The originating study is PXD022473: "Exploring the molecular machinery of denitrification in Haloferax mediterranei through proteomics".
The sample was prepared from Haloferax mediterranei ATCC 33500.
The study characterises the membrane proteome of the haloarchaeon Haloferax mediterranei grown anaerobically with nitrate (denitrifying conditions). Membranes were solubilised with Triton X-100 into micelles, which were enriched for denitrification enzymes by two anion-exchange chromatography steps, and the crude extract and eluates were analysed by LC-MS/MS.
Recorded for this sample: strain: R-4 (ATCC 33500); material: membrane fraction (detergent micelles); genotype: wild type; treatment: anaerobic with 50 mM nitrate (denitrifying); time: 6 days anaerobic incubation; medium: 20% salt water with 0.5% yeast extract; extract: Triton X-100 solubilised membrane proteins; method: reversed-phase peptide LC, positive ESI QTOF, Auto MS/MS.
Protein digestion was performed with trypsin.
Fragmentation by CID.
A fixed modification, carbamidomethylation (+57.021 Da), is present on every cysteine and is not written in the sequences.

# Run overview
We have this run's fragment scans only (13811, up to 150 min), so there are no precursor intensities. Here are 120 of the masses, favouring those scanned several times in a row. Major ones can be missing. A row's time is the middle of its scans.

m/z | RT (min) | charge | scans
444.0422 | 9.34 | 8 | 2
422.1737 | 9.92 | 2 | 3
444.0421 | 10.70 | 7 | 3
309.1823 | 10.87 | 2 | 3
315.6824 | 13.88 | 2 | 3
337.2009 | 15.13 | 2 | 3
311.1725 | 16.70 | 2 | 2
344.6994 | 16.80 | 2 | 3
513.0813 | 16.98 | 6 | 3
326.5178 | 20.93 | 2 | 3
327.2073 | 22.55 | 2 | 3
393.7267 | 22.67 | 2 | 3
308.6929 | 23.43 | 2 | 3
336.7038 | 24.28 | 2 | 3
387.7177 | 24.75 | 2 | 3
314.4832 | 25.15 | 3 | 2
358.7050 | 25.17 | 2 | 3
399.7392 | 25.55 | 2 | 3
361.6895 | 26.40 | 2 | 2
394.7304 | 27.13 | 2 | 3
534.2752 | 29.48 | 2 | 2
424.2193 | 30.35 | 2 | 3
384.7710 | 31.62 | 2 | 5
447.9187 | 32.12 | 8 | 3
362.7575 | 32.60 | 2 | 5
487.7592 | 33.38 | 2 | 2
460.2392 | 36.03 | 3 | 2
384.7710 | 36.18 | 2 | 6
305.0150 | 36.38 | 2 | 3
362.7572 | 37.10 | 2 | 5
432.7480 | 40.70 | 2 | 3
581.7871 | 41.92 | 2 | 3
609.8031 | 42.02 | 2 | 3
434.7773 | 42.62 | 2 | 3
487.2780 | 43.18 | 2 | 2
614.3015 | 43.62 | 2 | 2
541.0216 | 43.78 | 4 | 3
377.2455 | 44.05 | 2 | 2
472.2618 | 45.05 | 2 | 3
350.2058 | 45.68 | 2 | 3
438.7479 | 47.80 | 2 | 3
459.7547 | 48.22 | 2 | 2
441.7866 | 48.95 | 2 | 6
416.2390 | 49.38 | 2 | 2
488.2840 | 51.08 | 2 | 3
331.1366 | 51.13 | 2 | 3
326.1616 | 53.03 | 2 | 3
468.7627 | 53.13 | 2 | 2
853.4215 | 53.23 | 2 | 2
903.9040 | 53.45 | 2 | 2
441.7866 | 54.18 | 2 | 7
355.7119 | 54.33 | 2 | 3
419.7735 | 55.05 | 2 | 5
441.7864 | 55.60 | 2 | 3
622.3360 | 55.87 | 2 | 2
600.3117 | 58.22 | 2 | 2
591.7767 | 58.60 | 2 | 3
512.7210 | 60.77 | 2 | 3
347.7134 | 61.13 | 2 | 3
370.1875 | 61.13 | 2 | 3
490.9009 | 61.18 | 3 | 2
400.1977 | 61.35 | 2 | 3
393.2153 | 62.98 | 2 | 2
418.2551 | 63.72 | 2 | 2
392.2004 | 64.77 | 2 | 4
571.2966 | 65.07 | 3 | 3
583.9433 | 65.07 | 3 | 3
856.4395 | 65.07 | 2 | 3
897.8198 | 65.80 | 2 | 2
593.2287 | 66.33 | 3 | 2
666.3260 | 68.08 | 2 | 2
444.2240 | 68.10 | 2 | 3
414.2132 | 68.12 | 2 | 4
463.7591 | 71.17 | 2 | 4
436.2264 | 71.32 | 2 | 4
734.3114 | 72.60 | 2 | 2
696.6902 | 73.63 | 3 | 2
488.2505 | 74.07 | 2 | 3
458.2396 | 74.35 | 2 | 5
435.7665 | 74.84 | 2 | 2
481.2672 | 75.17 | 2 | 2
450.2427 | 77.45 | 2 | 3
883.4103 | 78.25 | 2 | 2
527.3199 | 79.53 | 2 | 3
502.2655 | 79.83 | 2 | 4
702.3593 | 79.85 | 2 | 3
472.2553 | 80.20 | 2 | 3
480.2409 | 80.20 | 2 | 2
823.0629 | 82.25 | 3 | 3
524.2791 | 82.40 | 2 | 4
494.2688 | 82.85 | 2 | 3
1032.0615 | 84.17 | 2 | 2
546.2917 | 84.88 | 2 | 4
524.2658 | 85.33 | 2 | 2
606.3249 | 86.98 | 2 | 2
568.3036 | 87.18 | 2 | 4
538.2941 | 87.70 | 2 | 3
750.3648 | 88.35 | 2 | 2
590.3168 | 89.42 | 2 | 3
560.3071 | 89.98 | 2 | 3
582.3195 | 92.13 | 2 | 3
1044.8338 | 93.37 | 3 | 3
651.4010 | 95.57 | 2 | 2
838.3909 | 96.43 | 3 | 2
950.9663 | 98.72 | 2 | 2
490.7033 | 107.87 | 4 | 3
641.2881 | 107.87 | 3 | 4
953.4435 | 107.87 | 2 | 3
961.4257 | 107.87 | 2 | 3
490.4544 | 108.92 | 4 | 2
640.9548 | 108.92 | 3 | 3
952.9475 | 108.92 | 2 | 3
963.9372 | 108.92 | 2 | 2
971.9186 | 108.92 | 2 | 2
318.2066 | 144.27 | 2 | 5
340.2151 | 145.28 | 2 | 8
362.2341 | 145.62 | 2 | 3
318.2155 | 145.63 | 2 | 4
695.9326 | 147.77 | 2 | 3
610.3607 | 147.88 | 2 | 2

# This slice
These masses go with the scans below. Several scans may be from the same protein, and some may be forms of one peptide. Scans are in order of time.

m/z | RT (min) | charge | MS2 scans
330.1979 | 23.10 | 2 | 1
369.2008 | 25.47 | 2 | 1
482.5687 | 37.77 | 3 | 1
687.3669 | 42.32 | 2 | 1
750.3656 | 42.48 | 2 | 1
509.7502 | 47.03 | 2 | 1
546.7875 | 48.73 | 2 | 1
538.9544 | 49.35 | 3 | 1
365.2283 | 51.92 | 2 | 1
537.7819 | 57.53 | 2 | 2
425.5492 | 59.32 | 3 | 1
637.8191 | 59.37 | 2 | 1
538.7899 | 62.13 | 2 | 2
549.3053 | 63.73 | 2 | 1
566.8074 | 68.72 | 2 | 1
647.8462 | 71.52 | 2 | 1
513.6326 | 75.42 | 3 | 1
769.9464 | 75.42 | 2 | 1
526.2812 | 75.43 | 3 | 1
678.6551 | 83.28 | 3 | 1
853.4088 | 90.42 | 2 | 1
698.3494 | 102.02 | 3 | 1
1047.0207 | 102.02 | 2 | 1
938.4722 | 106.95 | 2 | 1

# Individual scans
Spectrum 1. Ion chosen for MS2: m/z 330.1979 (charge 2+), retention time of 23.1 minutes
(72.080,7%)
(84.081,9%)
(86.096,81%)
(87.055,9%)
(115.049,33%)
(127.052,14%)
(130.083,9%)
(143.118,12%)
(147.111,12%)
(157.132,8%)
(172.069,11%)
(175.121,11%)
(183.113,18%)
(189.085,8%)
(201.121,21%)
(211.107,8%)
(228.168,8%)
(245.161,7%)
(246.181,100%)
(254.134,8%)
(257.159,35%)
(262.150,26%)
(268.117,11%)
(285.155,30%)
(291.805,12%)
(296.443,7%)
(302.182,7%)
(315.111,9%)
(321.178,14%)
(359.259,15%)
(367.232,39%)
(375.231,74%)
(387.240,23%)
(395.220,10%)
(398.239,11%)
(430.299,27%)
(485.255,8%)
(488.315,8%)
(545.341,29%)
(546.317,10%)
Peak assignments:
y1 +R 175.121
y2 +S 262.150
y3 +L 375.231
y4 +L 488.315
y5 +G 545.341
b2 +GG 115.049
b3 +G 172.069
b4 +L 285.155
b5 +L 398.239
a2 87.055
a4 257.159
internal-LS-H2O 183.113
internal-LS 201.121
imm(L/I) 86.096
Leading candidate: GGGLLSR, 90%

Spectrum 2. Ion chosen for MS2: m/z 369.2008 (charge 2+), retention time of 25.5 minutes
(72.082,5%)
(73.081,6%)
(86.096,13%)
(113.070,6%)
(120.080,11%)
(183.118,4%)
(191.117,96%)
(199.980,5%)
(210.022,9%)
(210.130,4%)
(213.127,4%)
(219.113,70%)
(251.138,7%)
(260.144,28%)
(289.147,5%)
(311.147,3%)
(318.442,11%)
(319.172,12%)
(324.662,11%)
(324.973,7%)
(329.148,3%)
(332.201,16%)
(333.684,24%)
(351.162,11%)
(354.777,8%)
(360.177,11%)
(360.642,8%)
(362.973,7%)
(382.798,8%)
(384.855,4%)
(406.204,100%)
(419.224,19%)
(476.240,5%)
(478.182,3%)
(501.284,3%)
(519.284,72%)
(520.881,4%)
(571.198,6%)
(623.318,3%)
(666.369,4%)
Peak assignments:
y3 +GSR 319.172
y4 +S 406.204
y5 +L 519.284
y5 2+ 260.144
y6 +F 666.369
y6 2+ 333.684
b2 +AF 219.113
b3 +L 332.201
b4 +S 419.224
y5-H2O 501.284
y5-H2O 2+ 251.138
a2 191.117
imm(L/I) 86.096
imm(F) 120.080
Leading candidate: AFLSGSR, 80%

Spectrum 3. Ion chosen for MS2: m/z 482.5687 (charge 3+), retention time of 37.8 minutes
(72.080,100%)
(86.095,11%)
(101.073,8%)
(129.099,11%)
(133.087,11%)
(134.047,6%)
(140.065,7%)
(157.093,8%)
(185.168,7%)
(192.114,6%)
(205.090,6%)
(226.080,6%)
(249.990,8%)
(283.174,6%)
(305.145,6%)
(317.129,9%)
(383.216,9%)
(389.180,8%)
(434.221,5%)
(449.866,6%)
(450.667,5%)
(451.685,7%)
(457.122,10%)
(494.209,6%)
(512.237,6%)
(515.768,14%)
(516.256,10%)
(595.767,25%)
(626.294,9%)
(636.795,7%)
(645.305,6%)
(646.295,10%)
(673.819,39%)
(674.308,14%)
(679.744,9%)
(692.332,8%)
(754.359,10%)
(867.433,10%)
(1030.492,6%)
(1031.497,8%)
Peak assignments:
y3 +AHR 383.216
y3 2+ 192.114
y5 +NE 626.294
y6 +Q 754.359
y7 +L 867.433
y7 2+ 434.221
y8 +Y 1030.492
y9 2+ +C 595.767
y10 2+ +V 645.305
y11 2+ +G 673.819
b2 +VG 157.093
b6 692.332
y5-NH3 2+ 305.145
y10-NH3 2+ 636.795
a2 129.099
imm(V) 72.080
imm(L/I) 86.095
y8 isotope 1031.497
Leading candidate: VGVCYLQNEAHR, 99%

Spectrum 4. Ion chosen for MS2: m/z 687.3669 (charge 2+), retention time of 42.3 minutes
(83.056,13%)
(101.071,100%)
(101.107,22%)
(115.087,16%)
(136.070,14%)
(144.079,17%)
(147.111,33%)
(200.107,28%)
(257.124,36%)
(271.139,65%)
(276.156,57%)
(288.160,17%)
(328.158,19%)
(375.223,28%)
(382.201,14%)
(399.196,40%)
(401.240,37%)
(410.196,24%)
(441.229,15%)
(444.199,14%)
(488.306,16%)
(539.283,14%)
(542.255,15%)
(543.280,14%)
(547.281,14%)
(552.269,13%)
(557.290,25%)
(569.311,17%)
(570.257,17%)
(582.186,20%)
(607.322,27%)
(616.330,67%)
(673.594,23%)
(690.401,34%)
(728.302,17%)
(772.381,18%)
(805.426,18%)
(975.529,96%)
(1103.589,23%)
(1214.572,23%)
Peak assignments:
y1 +K 147.111
y2 +E 276.156
y3 +V 375.223
y4 +L 488.306
y6 +TT 690.401
y7 +D 805.426
y9 +GL 975.529
y10 +Q 1103.589
y11 2+ +Q 616.330
b3 +AAQ 271.139
b4 +Q 399.196
y11-H2O 2+ 607.322
b6-NH3 552.269
a2 115.087
internal-QQ 257.124
internal-AQQ 328.158
imm(Q) 101.071
imm(K) 101.107
Leading candidate: AAQQGLDTTLVEK, 99%

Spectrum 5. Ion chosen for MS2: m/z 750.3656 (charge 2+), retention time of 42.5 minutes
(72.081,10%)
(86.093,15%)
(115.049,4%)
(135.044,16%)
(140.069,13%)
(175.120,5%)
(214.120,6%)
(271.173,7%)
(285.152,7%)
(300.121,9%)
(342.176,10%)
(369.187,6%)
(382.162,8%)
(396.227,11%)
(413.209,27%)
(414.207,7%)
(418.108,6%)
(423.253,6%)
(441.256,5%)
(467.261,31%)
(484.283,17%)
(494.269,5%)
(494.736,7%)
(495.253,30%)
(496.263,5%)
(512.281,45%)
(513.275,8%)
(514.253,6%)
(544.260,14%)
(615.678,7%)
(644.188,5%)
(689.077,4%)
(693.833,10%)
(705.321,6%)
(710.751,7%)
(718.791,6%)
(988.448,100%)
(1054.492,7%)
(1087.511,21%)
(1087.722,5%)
Peak assignments:
y1 +R 175.120
y6 705.321
y9 +PEG 988.448
y9 2+ 494.736
y10 +V 1087.511
y10 2+ 544.260
b2 +GG 115.049
b4 +IN 342.176
b5 +A 413.209
b6 +V 512.281
b11 1054.492
b6-H2O 494.269
b6-NH3 495.253
a6 484.283
internal-GIN 285.152
imm(V) 72.081
Leading candidate: GGINAVPEGQMEAAR, 99%

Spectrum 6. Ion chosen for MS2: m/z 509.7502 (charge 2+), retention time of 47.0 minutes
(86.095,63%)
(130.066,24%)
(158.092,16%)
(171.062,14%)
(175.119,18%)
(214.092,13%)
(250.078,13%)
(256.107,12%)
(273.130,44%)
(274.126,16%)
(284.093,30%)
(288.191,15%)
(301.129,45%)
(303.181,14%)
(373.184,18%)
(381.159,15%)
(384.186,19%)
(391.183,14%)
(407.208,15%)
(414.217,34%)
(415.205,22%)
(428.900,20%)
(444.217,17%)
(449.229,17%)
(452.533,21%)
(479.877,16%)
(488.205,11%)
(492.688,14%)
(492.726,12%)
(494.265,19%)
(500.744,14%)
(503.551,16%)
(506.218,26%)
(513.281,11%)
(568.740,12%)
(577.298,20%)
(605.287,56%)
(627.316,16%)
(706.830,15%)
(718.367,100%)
Peak assignments:
y1 +R 175.119
y4 +DES 506.218
y5 +V 605.287
y6 +L 718.367
b2 +NW 301.129
b3 +L 414.217
b4 +V 513.281
y1-NH3 158.092
y3-H2O 373.184
y4-H2O 488.205
y7-NH3 2+ 444.217
a2 273.130
prec-H2O 2+ 500.744
imm(L/I) 86.095
Leading candidate: NWLVDESR, 95%

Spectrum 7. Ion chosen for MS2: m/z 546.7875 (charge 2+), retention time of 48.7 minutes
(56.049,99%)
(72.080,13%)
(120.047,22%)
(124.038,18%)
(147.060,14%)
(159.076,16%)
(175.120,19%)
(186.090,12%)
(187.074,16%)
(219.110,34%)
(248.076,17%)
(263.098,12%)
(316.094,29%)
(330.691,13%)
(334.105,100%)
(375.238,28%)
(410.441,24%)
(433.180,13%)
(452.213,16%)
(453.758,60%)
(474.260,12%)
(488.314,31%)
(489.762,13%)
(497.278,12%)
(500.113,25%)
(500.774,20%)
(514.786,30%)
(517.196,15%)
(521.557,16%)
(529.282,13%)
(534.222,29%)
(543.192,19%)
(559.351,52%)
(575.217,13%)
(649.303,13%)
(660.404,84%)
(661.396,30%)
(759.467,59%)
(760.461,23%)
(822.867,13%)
Peak assignments:
y1 +R 175.120
y3 +SI 375.238
y4 +L 488.314
y5 +A 559.351
y6 +T 660.404
y7 +V 759.467
y8 2+ +M(ox) 453.758
b2 +DA 187.074
b3 +M(ox) 334.105
b4 +V 433.180
b5 +T 534.222
b3-H2O 316.094
a2 159.076
imm(V) 72.080
Leading candidate: DAM(ox)VTALSIR, 99%

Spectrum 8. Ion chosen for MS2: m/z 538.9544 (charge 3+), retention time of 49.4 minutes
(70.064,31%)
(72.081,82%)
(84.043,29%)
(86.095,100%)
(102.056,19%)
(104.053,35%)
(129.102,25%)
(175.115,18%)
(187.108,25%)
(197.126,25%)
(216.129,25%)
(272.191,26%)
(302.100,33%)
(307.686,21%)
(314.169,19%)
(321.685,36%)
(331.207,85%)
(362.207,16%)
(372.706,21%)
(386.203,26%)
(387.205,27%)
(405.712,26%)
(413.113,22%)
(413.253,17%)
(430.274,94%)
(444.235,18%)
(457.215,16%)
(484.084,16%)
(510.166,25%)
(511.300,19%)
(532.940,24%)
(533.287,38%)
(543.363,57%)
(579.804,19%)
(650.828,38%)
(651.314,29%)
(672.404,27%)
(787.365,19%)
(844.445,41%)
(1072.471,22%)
Peak assignments:
y3 +GVR 331.207
y4 +V 430.274
y5 +I 543.363
y6 +E 672.404
y8 +DG 844.445
y12 2+ 650.828
b2 +VS 187.108
b6 2+ 321.685
b7 2+ +E 386.203
y4-NH3 413.253
prec-NH3 3+ 533.287
internal-PV 197.126
internal-EDG 302.100
imm(P) 70.064
imm(V) 72.081
imm(E-H2O) 84.043
imm(L/I) 86.095
imm(E) 102.056
imm(M) 104.053
Leading candidate: VSKPVMEDGEIVGVR, 99%

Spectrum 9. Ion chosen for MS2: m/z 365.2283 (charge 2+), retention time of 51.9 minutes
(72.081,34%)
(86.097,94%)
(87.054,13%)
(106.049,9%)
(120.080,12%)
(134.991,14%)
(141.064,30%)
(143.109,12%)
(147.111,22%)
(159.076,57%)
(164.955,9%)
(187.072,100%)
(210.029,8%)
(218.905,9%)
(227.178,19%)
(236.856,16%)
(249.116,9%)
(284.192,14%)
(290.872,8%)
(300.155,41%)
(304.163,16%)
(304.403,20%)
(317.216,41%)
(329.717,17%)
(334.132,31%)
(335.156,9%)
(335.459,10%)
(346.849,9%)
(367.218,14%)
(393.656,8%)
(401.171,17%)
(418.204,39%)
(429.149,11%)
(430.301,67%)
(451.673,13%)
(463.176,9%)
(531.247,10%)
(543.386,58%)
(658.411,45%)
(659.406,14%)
Peak assignments:
y1 +K 147.111
y3 +GL 317.216
y4 +L 430.301
y5 +L 543.386
y6 +D 658.411
b2 +AD 187.072
b3 +L 300.155
a2 159.076
imm(L/I) 86.097
Leading candidate: ADLLGLK, 98%

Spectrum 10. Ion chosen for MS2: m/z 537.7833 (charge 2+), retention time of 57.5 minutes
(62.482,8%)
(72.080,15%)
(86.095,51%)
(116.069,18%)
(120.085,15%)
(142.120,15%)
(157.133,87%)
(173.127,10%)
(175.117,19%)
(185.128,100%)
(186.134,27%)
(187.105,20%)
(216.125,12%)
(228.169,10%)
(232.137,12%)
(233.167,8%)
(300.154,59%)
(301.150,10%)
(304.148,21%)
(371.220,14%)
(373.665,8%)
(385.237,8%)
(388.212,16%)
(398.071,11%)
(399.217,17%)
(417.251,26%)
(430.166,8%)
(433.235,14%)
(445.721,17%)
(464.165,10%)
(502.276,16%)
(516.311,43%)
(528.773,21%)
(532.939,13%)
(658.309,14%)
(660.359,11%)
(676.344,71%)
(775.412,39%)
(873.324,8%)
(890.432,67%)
Peak assignments:
y1 +R 175.117
y3 +LE 417.251
y4 +V 516.311
y5 +C 676.344
y6 +V 775.412
y6 2+ 388.212
y7 +D 890.432
y7 2+ 445.721
b2 +AL 185.128
b3 +D 300.154
b4 +V 399.217
a2 157.133
prec-H2O 2+ 528.773
imm(V) 72.080
imm(L/I) 86.095
Leading candidate: ALDVCVLER, 99%

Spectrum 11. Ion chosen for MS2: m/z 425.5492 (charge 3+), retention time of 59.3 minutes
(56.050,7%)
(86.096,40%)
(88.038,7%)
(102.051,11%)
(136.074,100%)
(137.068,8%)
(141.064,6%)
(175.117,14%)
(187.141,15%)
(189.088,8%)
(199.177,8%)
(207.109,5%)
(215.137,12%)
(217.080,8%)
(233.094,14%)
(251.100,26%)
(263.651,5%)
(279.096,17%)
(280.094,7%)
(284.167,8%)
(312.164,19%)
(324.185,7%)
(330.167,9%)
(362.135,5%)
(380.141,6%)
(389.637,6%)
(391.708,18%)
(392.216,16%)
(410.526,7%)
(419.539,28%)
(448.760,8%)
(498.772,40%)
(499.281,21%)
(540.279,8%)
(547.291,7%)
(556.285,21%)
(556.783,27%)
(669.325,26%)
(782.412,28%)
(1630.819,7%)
Peak assignments:
y1 +R 175.117
y4 +DLH 540.279
y5 +E 669.325
y6 +L 782.412
y6 2+ 391.708
y8 2+ +TL 498.772
y9 2+ +D 556.285
b2 +YD 279.096
b3 +T 380.141
b3-H2O 362.135
a2 251.100
prec-H2O 3+ 419.539
internal-TL-CO 187.141
internal-TL 215.137
internal-DT 217.080
imm(L/I) 86.096
imm(D) 88.038
imm(Y) 136.074
y9 2+ isotope 556.783
Leading candidate: YDTLLEDLHR, 99%

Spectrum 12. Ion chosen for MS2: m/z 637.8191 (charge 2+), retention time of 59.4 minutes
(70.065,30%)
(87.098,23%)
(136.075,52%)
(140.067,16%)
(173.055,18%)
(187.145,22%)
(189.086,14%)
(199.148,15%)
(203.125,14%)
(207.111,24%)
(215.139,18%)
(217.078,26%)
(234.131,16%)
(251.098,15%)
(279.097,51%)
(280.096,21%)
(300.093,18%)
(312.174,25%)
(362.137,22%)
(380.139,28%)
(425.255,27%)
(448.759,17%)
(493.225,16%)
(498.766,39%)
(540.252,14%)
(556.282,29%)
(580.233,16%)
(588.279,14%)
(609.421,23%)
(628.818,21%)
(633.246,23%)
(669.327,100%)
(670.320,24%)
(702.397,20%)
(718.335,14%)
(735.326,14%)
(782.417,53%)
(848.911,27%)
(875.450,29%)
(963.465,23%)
Same neutral mass as scan 11, in a different charge state and at about the same time. Shared peaks include scan 11's b2, b3, y5, y6, y8 2+ and y9 2+.
Peak assignments:
y2 +HR 312.174
y3 +L 425.255
y5 +ED 669.327
y6 +L 782.417
y8 2+ +TL 498.766
y9 2+ +D 556.282
b2 +YD 279.097
b3 +T 380.139
b4 +L 493.225
b8 963.465
b3-H2O 362.137
a2 251.098
prec-H2O 2+ 628.818
internal-DT-CO 189.086
internal-TL 215.139
internal-DT 217.078
imm(Y) 136.075
Leading candidate: YDTLLEDLHR, 99%

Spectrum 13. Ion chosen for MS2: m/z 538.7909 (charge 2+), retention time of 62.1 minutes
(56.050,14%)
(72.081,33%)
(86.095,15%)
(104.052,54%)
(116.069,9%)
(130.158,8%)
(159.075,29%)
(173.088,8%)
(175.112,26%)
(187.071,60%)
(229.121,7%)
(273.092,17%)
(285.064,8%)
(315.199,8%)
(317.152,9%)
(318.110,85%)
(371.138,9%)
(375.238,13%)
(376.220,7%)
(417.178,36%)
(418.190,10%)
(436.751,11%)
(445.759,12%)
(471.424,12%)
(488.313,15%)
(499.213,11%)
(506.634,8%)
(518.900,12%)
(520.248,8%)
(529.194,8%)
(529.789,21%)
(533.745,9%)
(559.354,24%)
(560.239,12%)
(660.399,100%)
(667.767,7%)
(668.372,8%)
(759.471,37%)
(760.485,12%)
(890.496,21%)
Compared with scan 7, the neutral mass is about 15.99 Da lighter. Shared peaks include scan 7's b2, y3, y4, y5, y6 and y7. Shifted by that mass, divided by the ion's charge: scan 7's b3 to 318.110, b4 to 417.178, y8 2+ to 445.759.
Peak assignments:
y3 +SIR 375.238
y4 +L 488.313
y5 +A 559.354
y6 +T 660.399
y7 +V 759.471
y8 +M 890.496
y8 2+ 445.759
b2 +DA 187.071
b3 +M 318.110
b4 +V 417.178
y8-H2O 2+ 436.751
a2 159.075
prec-H2O 2+ 529.789
imm(V) 72.081
imm(L/I) 86.095
imm(M) 104.052
Leading candidate: DAMVTALSIR, 99%

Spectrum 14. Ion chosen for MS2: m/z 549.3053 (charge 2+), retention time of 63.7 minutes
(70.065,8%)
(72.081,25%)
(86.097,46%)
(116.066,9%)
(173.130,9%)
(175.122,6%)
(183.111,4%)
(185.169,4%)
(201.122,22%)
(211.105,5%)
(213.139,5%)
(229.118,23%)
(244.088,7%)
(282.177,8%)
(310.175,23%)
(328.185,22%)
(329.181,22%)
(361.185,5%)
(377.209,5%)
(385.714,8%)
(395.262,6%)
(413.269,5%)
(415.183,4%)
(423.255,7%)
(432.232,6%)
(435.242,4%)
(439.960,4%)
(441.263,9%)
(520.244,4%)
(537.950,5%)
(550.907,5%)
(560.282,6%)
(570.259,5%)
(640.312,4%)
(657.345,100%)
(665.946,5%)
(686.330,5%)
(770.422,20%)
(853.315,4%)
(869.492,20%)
Peak assignments:
y1 +R 175.122
y3 +AW 432.232
y4 +Q 560.282
y5 +P 657.345
y5 2+ 329.181
y6 +L 770.422
y6 2+ 385.714
y7 +V 869.492
b2 +EV 229.118
b3 +V 328.185
b4 +L 441.263
y5-NH3 640.312
y6-NH3 2+ 377.209
b2-H2O 211.105
b3-H2O 310.175
b4-H2O 423.255
a2 201.122
imm(P) 70.065
imm(V) 72.081
imm(L/I) 86.097
Leading candidate: EVVLPQAWR, 99%

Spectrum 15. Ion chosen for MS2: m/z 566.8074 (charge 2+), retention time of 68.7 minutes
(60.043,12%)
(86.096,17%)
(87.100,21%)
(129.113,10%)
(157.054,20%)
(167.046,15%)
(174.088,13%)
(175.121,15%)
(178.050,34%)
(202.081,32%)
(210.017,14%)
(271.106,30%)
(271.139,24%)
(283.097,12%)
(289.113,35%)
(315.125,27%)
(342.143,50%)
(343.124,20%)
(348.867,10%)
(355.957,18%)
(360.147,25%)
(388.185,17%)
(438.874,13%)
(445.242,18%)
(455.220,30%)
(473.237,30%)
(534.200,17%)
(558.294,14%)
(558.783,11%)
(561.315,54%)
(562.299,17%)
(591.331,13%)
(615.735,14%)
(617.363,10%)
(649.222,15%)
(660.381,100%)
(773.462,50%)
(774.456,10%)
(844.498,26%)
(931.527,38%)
Peak assignments:
y1 +R 175.121
y4 +SLW 561.315
y5 +V 660.381
y6 +I 773.462
y7 +A 844.498
y8 +S 931.527
b2 +SN 202.081
b3 +S 289.113
b4 +A 360.147
b5 +I 473.237
b3-H2O 271.106
b4-H2O 342.143
b4-NH3 343.124
b5-H2O 455.220
a1 60.043
a2 174.088
prec-NH3 2+ 558.294
imm(L/I) 86.096
imm(R) 129.113
Leading candidate: SNSAIVSLWR, 99%

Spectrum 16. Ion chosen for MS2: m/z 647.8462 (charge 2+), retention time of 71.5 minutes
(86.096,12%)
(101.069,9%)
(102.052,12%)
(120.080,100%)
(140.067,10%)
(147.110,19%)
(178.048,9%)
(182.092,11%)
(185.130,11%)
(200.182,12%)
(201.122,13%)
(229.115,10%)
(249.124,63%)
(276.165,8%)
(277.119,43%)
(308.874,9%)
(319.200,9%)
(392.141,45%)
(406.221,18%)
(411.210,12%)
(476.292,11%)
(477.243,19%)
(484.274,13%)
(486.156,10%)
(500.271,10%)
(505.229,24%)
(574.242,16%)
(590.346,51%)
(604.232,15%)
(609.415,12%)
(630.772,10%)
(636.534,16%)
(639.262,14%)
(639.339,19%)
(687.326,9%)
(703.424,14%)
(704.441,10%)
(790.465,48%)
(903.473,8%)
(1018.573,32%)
Peak assignments:
y1 +K 147.110
y3 +TA 319.200
y6 +LAS 590.346
y7 +I 703.424
y8 +S 790.465
y10 +DL 1018.573
b2 +FE 277.119
b3 +D 392.141
b4 +L 505.229
y2-NH3 201.122
b5-H2O 574.242
b6-H2O 687.326
a2 249.124
prec-NH3 2+ 639.339
imm(L/I) 86.096
imm(F) 120.080
Leading candidate: FEDLSILASTAK, 99%

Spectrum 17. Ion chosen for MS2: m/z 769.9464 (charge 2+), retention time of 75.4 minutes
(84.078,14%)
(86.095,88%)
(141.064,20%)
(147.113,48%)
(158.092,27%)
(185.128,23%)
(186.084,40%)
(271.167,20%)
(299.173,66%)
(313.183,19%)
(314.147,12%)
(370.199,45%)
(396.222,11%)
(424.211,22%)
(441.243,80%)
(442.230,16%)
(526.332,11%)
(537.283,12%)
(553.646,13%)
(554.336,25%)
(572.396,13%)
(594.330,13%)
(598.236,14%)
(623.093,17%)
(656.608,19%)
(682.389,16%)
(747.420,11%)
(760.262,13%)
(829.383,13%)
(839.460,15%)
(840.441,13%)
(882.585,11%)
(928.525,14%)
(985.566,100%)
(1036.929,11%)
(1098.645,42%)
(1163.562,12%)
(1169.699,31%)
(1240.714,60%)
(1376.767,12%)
Peak assignments:
y1 +K 147.113
y9 985.566
y10 +I 1098.645
y11 +A 1169.699
y12 +A 1240.714
b2 +NA 186.084
b3 +L 299.173
b5 +AA 441.243
b6 +I 554.336
b5-NH3 424.211
b7-NH3 594.330
a2 158.092
a6 526.332
internal-AL 185.128
imm(L/I) 86.095
Leading candidate: NALAAIGNDQVILVK, 90%

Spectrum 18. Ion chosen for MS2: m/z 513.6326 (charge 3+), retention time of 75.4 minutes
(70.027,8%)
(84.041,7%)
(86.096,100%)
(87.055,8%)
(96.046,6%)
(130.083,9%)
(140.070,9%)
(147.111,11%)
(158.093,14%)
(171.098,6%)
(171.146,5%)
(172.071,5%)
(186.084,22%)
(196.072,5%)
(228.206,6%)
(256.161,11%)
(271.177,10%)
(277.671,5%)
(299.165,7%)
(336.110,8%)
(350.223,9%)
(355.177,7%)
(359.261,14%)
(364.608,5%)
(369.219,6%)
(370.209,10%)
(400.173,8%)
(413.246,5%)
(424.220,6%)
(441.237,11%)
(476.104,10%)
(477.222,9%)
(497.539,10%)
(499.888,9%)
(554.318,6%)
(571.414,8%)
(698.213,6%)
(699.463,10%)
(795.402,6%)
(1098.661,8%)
Same neutral mass as scan 17, at another charge and at about the same time. Recurring here: scan 17's b2, b3, b5, y1 and y10.
Peak assignments:
y1 +K 147.111
y3 +LV 359.261
y5 +VI 571.414
y6 +Q 699.463
y10 1098.661
b2 +NA 186.084
b3 +L 299.165
b4 +A 370.209
b5 +A 441.237
b6 +I 554.318
y1-NH3 130.083
b5-NH3 424.220
a1 87.055
a2 158.093
a3 271.177
a5 413.246
internal-GN 172.071
internal-ALA 256.161
imm(L/I) 86.096
Leading candidate: NALAAIGNDQVILVK, 99%

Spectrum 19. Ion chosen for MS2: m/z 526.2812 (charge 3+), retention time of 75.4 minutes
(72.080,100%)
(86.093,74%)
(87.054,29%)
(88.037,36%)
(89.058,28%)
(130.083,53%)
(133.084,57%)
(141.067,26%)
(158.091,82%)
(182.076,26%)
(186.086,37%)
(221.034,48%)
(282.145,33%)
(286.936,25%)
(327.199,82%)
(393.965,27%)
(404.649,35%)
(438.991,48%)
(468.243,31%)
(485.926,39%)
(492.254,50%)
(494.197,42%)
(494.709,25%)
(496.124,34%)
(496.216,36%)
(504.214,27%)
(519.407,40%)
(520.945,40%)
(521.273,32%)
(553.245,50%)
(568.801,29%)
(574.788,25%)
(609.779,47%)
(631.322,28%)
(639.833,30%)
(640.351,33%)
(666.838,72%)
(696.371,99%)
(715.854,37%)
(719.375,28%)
Peak assignments: none
Leading candidate: none found

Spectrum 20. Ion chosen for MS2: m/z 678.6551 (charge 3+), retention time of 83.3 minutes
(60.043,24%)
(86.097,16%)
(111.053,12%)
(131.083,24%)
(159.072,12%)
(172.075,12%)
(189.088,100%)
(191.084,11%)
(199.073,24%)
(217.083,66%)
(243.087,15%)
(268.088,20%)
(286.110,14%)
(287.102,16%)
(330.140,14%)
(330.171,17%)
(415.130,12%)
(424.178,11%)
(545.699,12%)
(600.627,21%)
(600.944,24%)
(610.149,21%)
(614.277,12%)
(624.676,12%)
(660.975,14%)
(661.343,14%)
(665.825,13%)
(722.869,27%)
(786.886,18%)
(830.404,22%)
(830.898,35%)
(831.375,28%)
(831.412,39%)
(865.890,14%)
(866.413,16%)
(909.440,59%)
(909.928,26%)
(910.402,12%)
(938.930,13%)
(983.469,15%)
Peak assignments:
y7 983.469
y10 2+ +AIY 665.825
y12 2+ +EL 786.886
y13 2+ +S 830.404
y15 2+ +SA 909.440
b2 +DT 217.083
b15 2+ 865.890
b2-H2O 199.073
a2 189.088
imm(S) 60.043
imm(L/I) 86.097
Leading candidate: DTSASELAIYDQLWHER, 90%

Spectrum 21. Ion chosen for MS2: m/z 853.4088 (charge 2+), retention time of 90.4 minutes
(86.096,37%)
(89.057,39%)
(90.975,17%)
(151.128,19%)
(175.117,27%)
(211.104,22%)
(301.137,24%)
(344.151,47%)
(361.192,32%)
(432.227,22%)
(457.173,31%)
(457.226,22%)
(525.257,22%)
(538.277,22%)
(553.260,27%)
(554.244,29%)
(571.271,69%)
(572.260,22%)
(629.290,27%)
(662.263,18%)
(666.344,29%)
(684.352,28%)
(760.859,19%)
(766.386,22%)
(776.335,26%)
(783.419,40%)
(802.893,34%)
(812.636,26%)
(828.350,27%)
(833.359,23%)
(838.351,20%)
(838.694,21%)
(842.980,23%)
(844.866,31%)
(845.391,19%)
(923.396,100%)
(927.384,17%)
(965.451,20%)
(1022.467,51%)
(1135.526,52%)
Peak assignments:
y1 +R 175.117
y2 +W 361.192
y3 +A 432.227
y6 +DND 776.335
y7 +F 923.396
y8 +V 1022.467
y9 +L 1135.526
b3 +EVD 344.151
b5 +NL 571.271
b6 +L 684.352
b7 +V 783.419
b2-H2O 211.104
b5-H2O 553.260
b5-NH3 554.244
b6-H2O 666.344
b7-NH3 766.386
imm(L/I) 86.096
Leading candidate: EVDNLLVFDNDAWR, 99%

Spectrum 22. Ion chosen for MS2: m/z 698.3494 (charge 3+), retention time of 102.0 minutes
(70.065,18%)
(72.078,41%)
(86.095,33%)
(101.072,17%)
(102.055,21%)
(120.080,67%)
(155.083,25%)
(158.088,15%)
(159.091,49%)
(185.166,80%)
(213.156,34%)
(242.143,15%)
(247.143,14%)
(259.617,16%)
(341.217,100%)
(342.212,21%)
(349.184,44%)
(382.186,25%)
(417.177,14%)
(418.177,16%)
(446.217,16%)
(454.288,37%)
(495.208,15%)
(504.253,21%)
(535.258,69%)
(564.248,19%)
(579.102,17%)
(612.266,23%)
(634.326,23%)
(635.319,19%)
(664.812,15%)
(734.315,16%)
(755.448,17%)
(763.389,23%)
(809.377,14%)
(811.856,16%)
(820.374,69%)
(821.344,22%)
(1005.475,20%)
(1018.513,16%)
Peak assignments:
y3 +SSR 349.184
y4 +W 535.258
y5 +V 634.326
y7 2+ +EQ 446.217
y8 +N 1005.475
y14 2+ 820.374
b2 +VI 213.156
b3 +Q 341.217
b7 755.448
y4-NH3 2+ 259.617
y14-NH3 2+ 811.856
a2 185.166
internal-PGFD 417.177
imm(P) 70.065
imm(L/I) 86.095
imm(Q) 101.072
imm(E) 102.055
imm(F) 120.080
imm(W) 159.091
Leading candidate: VIQIPGFDFANEQVWSSR, 99%

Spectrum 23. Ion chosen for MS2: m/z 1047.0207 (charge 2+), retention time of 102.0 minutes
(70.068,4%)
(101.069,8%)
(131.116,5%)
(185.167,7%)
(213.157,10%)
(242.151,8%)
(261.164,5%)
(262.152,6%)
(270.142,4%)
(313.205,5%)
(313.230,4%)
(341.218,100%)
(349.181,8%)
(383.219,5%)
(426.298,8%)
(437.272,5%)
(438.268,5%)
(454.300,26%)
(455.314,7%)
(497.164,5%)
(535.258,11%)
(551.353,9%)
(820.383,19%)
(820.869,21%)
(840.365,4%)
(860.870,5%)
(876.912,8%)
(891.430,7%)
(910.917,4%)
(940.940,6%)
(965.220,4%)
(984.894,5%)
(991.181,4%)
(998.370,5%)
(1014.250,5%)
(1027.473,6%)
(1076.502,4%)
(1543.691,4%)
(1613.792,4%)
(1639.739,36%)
The same neutral mass as scan 22, in a different charge state and at about the same time. The peaks in common include scan 22's b2, b3, y3, y4 and y14 2+.
Peak assignments:
y2 +SR 262.152
y3 +S 349.181
y4 +W 535.258
y7 +EQV 891.430
y9 +AN 1076.502
y14 1639.739
y14 2+ 820.383
y15 2+ +I 876.912
y16 2+ +Q 940.940
b2 +VI 213.157
b3 +Q 341.218
b4 +I 454.300
b5 +P 551.353
b4-NH3 437.272
a2 185.167
internal-IQ 242.151
imm(Q) 101.069
Leading candidate: VIQIPGFDFANEQVWSSR, 99%

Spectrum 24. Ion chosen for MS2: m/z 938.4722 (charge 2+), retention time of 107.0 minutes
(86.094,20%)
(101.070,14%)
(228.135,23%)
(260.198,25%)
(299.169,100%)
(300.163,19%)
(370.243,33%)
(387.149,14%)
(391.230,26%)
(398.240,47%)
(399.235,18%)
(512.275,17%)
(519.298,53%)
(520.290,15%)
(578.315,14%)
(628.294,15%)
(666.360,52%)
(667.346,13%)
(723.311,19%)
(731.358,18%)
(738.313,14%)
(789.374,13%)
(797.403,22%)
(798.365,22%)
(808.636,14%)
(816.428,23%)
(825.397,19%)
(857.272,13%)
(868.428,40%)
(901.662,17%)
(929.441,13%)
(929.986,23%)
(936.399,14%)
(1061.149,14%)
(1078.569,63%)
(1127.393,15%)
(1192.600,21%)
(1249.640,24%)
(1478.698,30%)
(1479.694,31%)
Peak assignments:
y2 +LK 260.198
y3 +M 391.230
y4 +Q 519.298
y5 +F 666.360
y6 +M 797.403
y7 +A 868.428
y9 +PL 1078.569
y10 +N 1192.600
y11 +G 1249.640
y13 +ND 1478.698
y14 2+ +V 789.374
b2 +LN 228.135
b3 +A 299.169
b4 +V 398.240
b5 +N 512.275
b8 +DGN 798.365
y13-NH3 2+ 731.358
a4 370.243
imm(L/I) 86.094
imm(Q) 101.070
y13 isotope 1479.694
Leading candidate: LNAVNDGNPLAMFQMLK, 99%

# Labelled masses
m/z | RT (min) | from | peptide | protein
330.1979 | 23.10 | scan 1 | GGGLLSR | cetZ
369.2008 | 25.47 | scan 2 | AFLSGSR (uncertain) | gltP, if the peptide is right
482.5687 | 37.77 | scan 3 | VGVCYLQNEAHR | fixC
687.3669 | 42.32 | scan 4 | AAQQGLDTTLVEK | pdhD
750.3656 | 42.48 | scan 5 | GGINAVPEGQMEAAR | glnP
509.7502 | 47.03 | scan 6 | NWLVDESR | fixC
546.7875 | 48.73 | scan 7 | DAM(ox)VTALSIR | gltP
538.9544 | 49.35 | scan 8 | VSKPVMEDGEIVGVR | fixC
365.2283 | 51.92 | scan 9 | ADLLGLK | cetZ
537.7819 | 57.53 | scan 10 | ALDVCVLER | fixC
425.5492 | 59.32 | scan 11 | YDTLLEDLHR | fixC
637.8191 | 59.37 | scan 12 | YDTLLEDLHR | fixC
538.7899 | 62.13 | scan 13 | DAMVTALSIR | gltP
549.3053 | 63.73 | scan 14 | EVVLPQAWR | glnP
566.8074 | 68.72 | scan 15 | SNSAIVSLWR | gltP
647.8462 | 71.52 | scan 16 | FEDLSILASTAK | fixC
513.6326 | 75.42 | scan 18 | NALAAIGNDQVILVK | glnP
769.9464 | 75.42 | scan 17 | NALAAIGNDQVILVK | glnP
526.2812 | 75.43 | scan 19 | not assigned | -
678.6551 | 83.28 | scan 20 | DTSASELAIYDQLWHER | fixC
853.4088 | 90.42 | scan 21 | EVDNLLVFDNDAWR | cetZ
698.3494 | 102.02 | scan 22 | VIQIPGFDFANEQVWSSR | pdhD
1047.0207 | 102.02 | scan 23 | VIQIPGFDFANEQVWSSR | pdhD
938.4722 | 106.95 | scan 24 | LNAVNDGNPLAMFQMLK | fixC

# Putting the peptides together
- Scans 1, 9 and 21: 3 peptides of Tubulin-like protein CetZ (cetZ, A0A4V1F3Y3). These scans cover residues 38-44, 156-169 and 241-247 of its 391 residues.
- Scans 3, 6, 8, 10, 11, 12, 16, 20 and 24: 8 peptides of FAD-dependent oxidoreductase (fixC, I3R5U2). These scans cover residues 99-106, 118-132, 157-165, 219-230, 323-339, 362-371 and 377-405 of its 410 residues.
- Scans 4, 22 and 23: 2 peptides of Dihydrolipoyl dehydrogenase (pdhD, I3R8Q9). These scans cover residues 28-40 and 153-170 of its 475 residues.
- Scans 5, 14, 17 and 18: 3 peptides of ABC-type glutamine/glutamate/polar amino acids transport system, permease protein (glnP, I3R7B5). These scans cover residues 165-179 and 191-214 of its 277 residues.
- Scans 7, 13 and 15: 2 peptides of Amino acid transporter (gltP, I3R540). These scans cover residues 2-11 and 271-280 of its 435 residues. Scan 2 may belong here too.